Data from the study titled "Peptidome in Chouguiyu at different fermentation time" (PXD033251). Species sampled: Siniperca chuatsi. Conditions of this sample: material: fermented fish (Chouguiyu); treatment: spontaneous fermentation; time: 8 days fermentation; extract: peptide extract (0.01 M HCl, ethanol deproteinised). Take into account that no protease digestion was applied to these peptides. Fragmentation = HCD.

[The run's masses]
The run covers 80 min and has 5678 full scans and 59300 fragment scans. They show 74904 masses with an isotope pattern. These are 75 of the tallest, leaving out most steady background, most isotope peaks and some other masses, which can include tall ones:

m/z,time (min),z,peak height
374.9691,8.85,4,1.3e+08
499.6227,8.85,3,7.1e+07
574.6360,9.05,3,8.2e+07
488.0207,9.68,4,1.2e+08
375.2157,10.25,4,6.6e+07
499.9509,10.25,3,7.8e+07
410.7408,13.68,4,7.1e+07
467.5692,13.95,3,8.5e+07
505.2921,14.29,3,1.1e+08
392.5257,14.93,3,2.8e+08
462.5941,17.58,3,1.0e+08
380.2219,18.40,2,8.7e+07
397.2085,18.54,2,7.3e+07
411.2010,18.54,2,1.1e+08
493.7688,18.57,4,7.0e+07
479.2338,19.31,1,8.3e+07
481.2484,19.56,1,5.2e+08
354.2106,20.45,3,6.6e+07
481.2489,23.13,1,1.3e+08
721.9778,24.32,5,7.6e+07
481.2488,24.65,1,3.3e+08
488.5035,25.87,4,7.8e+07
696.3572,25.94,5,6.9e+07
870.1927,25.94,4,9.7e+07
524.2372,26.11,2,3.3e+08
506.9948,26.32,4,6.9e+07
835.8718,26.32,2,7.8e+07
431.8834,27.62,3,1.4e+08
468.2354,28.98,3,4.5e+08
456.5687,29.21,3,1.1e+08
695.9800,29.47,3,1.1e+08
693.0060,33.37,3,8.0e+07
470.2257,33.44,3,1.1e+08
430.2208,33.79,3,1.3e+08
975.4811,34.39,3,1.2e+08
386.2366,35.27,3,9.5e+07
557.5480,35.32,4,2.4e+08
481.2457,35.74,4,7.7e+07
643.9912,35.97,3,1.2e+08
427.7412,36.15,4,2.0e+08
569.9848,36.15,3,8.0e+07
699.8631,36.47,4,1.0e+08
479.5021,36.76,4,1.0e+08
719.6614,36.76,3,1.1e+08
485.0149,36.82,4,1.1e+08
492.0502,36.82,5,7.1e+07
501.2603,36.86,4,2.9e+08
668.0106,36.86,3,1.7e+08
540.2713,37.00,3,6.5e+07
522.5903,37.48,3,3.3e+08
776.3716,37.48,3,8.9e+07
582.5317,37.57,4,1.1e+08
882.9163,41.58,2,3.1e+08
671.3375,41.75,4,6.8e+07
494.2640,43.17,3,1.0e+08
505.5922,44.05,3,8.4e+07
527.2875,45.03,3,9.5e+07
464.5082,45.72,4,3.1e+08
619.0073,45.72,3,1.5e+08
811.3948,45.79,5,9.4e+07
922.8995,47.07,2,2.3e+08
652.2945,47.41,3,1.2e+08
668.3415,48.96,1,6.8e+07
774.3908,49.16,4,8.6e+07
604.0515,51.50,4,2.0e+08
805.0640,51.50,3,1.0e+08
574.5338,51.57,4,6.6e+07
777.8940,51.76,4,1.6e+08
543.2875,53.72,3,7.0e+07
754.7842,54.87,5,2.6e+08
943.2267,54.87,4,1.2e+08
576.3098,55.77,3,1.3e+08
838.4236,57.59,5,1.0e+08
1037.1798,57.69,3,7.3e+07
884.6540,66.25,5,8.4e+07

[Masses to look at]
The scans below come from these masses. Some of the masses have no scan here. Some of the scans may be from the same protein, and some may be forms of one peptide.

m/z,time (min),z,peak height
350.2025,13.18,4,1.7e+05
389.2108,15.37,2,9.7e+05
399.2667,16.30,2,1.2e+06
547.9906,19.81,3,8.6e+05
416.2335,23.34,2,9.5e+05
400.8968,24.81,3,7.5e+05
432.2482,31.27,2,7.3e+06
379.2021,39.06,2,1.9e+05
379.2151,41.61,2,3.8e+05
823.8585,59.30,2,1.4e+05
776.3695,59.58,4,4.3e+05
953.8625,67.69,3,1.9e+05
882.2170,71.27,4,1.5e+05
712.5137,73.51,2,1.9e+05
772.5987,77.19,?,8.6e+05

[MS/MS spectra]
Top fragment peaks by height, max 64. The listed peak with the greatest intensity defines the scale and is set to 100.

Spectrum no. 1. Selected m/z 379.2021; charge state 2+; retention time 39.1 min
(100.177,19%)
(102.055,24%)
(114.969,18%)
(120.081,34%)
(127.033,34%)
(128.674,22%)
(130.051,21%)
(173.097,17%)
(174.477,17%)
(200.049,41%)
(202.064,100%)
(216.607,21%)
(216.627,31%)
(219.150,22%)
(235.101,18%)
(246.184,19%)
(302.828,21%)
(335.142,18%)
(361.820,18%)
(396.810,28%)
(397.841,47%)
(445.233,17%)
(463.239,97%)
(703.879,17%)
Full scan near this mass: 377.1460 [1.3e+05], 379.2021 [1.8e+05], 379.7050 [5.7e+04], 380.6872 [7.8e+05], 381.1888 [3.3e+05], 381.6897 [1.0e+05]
Best candidate: no reliable match

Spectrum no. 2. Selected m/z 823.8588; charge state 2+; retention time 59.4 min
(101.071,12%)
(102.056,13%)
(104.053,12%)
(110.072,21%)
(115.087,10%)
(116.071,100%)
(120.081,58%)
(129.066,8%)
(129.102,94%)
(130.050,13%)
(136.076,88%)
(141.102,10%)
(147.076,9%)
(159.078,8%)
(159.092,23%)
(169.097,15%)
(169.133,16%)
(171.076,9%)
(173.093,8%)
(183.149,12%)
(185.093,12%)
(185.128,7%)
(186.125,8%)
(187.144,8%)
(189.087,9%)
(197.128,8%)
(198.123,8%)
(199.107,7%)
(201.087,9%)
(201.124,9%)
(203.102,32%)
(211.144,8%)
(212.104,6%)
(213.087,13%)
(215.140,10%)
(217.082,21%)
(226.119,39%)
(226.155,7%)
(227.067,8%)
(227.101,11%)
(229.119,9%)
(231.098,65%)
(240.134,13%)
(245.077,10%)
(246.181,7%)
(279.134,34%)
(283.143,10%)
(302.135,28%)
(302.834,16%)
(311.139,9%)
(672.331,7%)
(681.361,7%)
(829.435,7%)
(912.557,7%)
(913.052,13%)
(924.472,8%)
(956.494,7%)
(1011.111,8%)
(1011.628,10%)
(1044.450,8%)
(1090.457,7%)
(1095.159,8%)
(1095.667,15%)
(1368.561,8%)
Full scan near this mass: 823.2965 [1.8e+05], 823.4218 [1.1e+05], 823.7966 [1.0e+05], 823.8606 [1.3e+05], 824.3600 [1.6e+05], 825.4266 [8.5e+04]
Best candidate: none found

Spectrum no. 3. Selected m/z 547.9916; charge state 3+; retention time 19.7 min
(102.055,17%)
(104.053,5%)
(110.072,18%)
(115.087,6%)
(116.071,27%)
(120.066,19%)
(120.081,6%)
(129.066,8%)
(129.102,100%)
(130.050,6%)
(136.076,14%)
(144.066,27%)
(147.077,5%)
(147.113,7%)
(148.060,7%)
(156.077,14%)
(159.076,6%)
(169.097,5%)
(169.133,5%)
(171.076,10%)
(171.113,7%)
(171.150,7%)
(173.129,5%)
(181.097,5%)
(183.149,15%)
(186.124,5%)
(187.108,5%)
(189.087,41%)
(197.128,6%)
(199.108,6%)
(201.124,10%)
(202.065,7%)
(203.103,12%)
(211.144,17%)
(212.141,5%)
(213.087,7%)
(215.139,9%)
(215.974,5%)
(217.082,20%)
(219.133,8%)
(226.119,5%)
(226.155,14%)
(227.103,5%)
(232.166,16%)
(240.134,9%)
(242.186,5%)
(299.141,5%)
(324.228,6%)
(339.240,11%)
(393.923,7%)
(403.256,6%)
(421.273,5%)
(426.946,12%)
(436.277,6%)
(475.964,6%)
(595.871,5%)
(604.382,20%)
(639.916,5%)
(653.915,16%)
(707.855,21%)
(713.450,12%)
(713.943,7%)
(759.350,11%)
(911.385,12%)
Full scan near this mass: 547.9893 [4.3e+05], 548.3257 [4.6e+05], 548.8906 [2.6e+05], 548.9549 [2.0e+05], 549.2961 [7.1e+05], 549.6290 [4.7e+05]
Best candidate: no reliable match

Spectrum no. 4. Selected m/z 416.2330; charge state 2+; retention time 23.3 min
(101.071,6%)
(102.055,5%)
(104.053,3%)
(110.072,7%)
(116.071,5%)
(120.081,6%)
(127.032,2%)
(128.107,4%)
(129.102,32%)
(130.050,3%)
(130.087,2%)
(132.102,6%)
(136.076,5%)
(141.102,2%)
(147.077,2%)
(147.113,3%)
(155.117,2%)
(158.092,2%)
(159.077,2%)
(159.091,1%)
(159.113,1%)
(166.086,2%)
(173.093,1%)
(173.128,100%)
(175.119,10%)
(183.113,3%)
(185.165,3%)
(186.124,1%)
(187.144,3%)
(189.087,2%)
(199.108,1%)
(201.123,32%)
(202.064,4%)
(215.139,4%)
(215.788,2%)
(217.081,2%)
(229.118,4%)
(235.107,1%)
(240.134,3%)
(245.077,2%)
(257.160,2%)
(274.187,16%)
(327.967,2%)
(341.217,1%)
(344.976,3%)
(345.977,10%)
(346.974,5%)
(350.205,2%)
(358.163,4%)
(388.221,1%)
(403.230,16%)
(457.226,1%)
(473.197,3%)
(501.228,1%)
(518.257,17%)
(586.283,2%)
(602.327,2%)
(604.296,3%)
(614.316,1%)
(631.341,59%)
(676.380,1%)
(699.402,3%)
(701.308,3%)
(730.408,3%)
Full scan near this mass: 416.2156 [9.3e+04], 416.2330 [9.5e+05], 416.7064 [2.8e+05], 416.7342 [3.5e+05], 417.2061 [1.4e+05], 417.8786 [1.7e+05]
Best candidate: no peptide assigned

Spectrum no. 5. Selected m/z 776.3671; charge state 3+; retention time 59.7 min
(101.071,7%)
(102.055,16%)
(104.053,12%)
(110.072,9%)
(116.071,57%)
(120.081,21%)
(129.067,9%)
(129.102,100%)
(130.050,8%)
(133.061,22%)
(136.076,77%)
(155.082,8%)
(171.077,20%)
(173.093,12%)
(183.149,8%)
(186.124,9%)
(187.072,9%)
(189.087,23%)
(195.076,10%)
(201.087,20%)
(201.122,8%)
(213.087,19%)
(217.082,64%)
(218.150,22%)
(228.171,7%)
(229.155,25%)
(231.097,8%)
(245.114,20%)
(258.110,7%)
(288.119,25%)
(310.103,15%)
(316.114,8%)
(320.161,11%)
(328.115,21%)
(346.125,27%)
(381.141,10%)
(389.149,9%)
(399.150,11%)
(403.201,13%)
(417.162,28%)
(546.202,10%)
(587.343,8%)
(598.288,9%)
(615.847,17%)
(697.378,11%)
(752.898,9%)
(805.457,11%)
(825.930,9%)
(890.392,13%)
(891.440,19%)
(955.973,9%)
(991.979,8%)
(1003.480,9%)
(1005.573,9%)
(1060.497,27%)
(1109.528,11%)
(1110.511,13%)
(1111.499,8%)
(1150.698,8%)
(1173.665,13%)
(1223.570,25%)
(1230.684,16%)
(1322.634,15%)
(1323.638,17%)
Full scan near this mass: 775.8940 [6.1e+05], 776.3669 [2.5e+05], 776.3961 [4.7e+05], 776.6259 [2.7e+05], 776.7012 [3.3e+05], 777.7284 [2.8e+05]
Best candidate: KVEEGREFEYDAYIIHAEE
Posterior probability: 60%
Other possibilities: something else (40%)
Peaks accounted for: 102.06 -> imm(E); 110.07 -> imm(H); 120.08 -> imm(F); 130.05 -> y1-H2O; 136.08 -> imm(Y); 228.17 -> b2; 598.29 -> y5; 1060.50 -> y9; 1223.57 -> y10

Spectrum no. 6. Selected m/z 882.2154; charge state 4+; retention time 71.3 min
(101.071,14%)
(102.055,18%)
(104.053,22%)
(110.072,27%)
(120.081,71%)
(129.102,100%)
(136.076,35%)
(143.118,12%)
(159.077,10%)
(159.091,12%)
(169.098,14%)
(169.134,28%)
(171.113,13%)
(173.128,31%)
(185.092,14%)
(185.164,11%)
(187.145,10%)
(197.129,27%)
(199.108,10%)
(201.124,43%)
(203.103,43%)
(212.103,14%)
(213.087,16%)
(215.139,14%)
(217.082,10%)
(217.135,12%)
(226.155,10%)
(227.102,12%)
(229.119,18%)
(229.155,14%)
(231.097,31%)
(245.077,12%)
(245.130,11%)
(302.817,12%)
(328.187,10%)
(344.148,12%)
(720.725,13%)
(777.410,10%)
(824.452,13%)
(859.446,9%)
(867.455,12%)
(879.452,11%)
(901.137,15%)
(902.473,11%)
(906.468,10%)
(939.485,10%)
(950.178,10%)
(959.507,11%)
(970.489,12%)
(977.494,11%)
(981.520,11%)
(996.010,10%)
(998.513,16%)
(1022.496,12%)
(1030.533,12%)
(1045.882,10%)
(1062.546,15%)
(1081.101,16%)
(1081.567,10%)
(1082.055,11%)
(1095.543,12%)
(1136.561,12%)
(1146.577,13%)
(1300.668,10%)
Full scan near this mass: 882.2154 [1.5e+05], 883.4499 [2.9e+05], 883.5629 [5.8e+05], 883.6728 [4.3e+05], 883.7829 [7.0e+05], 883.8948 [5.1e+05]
Best candidate: unidentified

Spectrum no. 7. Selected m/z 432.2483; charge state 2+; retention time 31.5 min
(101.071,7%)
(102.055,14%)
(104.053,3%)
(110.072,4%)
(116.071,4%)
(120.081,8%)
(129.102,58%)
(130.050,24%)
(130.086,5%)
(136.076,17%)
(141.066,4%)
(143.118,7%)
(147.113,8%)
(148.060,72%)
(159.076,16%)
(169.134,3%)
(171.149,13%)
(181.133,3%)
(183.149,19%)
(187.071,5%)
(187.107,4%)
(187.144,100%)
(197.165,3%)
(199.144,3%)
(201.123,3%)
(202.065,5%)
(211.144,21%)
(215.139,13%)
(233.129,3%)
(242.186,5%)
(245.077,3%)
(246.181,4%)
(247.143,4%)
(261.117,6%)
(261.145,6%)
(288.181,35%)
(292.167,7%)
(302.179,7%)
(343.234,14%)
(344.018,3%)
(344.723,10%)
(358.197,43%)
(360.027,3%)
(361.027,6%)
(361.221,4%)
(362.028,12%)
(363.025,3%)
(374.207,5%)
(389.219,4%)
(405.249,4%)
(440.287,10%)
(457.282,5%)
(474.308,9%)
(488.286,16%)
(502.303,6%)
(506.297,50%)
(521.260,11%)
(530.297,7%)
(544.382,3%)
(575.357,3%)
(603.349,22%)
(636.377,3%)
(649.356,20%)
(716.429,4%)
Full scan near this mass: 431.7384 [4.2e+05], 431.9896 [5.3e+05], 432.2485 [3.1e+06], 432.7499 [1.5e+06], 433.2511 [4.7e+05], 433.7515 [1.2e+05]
Best candidate: TLKYPIE
Posterior probability: 80%
Other possibilities: something else (20%)
Peaks accounted for: 102.06 -> imm(E); 130.05 -> y1-H2O; 136.08 -> imm(Y); 148.06 -> y1; 183.15 -> internal PI-CO; 187.14 -> a2; 211.14 -> internal PI; 215.14 -> b2; 242.19 -> internal LK; 261.15 -> y2; 292.17 -> internal KY; 302.18 -> b5++; 343.23 -> b3; 358.20 -> y3; 374.21 -> internal YPI; 389.22 -> internal KYP; 405.25 -> internal LKY; 488.29 -> b4-H2O; 502.30 -> internal LKYP; 506.30 -> b4; 521.26 -> y4; 575.36 -> a5; 603.35 -> b5; 649.36 -> y5; 716.43 -> b6

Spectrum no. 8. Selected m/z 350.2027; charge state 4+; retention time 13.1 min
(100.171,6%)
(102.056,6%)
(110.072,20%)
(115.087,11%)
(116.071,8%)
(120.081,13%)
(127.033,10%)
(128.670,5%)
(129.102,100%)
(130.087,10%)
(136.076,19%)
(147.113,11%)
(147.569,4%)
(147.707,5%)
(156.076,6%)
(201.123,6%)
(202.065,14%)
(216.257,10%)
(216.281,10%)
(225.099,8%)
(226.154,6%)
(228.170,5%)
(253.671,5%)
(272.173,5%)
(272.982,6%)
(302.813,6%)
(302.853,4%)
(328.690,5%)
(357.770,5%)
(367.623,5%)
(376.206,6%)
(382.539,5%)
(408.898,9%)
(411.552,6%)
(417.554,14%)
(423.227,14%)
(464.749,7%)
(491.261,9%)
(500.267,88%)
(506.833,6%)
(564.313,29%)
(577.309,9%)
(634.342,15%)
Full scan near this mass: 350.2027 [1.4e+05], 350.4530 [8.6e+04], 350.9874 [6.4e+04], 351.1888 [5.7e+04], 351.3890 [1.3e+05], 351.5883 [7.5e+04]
Best candidate: unidentified

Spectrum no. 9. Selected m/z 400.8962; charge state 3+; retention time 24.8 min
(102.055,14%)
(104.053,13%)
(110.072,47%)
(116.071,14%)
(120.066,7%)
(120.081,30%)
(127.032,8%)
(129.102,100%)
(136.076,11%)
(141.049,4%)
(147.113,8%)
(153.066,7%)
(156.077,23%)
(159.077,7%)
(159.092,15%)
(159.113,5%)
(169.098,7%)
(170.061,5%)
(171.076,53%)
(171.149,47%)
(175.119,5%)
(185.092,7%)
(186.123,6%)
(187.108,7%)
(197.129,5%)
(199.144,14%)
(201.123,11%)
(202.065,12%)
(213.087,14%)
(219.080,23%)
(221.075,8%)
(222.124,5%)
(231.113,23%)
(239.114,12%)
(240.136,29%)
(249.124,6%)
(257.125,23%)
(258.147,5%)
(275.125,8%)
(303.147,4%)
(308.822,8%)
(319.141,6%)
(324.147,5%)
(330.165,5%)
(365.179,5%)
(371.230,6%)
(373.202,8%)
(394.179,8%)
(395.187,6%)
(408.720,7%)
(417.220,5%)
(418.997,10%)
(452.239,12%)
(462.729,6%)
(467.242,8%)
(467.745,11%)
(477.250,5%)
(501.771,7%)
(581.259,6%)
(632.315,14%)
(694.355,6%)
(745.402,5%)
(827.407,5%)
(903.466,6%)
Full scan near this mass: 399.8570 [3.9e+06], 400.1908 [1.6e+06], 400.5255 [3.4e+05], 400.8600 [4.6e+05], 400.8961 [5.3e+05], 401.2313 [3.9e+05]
Best candidate: VVVSALGKQYH
Posterior probability: 99%
Peaks accounted for: 110.07 -> imm(H); 136.08 -> imm(Y); 156.08 -> y1; 171.15 -> a2; 199.14 -> b2; 240.14 -> internal VSA-H2O; 258.15 -> internal VSA; 319.14 -> y2; 371.23 -> internal VSAL; 373.20 -> y6++; 408.72 -> y7++; 452.24 -> y8++; 501.77 -> y9++; 632.32 -> y5; 745.40 -> y6; 903.47 -> y8

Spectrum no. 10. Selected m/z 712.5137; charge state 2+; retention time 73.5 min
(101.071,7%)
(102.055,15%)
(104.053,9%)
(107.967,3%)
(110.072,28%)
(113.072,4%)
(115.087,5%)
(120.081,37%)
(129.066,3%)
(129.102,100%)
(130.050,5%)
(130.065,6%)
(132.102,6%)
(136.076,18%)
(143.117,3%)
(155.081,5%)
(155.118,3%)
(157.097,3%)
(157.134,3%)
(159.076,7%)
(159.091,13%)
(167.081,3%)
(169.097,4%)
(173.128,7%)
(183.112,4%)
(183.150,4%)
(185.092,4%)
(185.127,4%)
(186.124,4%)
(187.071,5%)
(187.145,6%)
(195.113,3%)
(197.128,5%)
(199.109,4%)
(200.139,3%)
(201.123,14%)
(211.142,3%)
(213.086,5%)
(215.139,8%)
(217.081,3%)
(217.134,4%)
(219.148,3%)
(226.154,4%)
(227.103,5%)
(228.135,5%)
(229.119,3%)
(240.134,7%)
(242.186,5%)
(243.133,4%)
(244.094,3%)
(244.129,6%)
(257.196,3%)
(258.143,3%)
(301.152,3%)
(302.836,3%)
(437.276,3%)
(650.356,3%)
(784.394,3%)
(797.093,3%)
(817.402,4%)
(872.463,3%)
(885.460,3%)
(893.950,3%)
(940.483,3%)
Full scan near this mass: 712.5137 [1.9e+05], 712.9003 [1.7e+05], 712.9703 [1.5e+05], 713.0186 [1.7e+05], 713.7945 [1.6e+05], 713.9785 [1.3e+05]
Best candidate: no peptide assigned

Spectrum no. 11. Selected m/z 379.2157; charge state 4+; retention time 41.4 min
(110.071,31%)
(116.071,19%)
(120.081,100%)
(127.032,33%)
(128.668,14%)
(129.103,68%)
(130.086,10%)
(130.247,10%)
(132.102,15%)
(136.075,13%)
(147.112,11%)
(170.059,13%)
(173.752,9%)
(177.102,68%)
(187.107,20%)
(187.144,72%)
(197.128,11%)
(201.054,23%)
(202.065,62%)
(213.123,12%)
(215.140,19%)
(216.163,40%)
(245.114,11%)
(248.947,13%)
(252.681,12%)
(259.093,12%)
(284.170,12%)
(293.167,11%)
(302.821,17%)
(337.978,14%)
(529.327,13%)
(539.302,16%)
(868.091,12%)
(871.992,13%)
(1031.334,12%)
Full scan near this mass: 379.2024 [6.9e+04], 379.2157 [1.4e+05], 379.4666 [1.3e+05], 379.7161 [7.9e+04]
Best candidate: no reliable match

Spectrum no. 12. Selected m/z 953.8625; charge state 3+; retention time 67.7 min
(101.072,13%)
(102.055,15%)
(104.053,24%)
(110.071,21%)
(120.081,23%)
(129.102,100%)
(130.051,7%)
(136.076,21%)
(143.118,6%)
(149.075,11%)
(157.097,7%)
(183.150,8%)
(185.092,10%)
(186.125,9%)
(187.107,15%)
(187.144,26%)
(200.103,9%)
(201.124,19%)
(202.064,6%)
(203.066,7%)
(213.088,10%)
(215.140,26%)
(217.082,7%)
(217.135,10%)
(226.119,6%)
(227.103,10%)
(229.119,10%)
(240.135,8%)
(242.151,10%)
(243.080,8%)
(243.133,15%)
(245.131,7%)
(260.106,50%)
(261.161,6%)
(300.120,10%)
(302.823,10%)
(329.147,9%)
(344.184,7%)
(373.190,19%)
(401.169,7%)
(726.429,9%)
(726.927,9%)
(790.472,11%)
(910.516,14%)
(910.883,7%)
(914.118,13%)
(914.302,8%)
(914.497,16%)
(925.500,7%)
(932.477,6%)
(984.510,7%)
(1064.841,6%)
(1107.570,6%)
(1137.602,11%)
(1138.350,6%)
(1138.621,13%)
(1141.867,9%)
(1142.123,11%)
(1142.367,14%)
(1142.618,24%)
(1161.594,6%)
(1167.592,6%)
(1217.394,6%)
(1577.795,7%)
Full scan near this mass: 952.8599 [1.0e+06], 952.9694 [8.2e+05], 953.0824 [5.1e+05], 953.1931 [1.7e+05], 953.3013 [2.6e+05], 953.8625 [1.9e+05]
Best candidate: unidentified

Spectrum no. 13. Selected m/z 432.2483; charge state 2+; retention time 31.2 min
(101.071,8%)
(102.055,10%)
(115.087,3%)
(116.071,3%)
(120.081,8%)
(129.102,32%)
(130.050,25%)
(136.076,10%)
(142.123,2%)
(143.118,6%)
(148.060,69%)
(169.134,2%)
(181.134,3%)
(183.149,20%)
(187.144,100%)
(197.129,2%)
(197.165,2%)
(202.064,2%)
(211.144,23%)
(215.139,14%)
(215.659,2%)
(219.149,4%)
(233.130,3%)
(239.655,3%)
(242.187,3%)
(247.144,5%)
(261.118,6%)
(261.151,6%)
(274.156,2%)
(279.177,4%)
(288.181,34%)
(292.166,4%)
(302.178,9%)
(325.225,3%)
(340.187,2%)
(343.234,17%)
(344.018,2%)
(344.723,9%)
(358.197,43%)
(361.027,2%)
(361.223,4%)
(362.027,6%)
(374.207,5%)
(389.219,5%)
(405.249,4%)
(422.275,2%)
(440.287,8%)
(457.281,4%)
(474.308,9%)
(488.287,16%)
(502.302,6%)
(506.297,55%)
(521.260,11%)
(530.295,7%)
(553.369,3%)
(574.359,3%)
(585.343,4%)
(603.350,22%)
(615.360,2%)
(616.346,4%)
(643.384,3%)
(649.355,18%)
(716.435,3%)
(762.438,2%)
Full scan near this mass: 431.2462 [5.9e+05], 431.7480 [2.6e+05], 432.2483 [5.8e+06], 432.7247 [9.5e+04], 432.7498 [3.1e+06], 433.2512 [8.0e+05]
Best candidate: TLKYPIE
Posterior probability: 90%
Peaks accounted for: 102.06 -> imm(E); 130.05 -> y1-H2O; 136.08 -> imm(Y); 148.06 -> y1; 183.15 -> internal PI-CO; 187.14 -> a2; 197.13 -> b2-H2O; 211.14 -> internal PI; 215.14 -> b2; 242.19 -> internal LK; 292.17 -> internal KY; 302.18 -> b5++; 325.23 -> b3-H2O; 340.19 -> y3-H2O; 343.23 -> b3; 358.20 -> y3; 374.21 -> internal YPI; 389.22 -> internal KYP; 405.25 -> internal LKY; 488.29 -> b4-H2O; 502.30 -> internal LKYP; 506.30 -> b4; 521.26 -> y4; 585.34 -> b5-H2O; 603.35 -> b5; 649.36 -> y5; 716.44 -> b6; 762.44 -> y6

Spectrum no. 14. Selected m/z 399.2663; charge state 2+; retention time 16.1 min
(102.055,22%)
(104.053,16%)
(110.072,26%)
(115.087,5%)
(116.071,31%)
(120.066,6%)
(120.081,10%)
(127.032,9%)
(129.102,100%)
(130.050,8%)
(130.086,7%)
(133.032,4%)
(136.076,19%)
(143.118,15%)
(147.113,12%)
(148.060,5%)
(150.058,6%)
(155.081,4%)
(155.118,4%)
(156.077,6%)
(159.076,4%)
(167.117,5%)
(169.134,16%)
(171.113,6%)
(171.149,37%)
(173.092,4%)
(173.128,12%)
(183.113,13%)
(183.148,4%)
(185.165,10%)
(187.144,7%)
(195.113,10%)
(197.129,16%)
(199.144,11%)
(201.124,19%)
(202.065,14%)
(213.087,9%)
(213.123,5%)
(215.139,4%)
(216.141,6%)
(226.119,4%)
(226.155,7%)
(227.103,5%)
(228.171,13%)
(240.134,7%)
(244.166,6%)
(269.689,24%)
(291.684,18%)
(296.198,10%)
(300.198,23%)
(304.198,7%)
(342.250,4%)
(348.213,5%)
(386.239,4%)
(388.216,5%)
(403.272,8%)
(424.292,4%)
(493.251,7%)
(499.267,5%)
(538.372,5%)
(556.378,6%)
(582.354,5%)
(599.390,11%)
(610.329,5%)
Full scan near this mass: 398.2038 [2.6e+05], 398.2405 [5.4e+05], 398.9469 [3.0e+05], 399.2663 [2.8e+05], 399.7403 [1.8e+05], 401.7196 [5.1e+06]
Best candidate: none found

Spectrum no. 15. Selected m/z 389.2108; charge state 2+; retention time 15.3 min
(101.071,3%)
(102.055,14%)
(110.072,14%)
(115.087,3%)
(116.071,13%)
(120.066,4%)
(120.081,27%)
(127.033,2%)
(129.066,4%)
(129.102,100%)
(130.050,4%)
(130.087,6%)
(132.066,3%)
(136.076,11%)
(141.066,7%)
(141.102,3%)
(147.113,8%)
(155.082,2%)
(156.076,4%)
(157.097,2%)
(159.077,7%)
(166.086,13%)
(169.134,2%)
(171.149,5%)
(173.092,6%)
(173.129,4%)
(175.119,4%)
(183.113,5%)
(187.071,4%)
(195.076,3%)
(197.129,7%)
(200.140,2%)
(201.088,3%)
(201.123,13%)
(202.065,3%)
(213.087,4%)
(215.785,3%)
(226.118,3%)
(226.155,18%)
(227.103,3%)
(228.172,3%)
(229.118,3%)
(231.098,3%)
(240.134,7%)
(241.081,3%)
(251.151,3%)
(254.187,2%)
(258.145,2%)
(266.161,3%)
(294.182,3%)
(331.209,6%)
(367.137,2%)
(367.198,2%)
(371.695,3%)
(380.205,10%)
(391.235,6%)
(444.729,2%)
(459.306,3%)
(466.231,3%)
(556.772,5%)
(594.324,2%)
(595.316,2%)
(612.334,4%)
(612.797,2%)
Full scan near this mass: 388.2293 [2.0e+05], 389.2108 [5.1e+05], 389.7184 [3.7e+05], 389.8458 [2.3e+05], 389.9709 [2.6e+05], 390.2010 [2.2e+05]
Best candidate: unassigned

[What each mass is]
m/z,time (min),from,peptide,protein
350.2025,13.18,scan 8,unassigned,-
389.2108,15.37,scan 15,unassigned,-
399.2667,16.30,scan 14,unassigned,-
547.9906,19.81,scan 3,unassigned,-
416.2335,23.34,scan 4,unassigned,-
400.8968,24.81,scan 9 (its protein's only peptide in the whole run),VVVSALGKQYH,Hemoglobin beta-A chain (A0A0E3M5Q0) (or a close relative) (rests on one peptide)
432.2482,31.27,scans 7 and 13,TLKYPIE,-
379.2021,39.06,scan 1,unassigned,-
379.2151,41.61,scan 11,unassigned,-
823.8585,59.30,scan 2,unassigned,-
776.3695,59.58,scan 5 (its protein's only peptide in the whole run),KVEEGREFEYDAYIIHAEE (uncertain),"TLR3, if the peptide is right (rests on one peptide)"
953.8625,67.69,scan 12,unassigned,-
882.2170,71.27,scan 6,unassigned,-
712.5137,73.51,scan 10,unassigned,-
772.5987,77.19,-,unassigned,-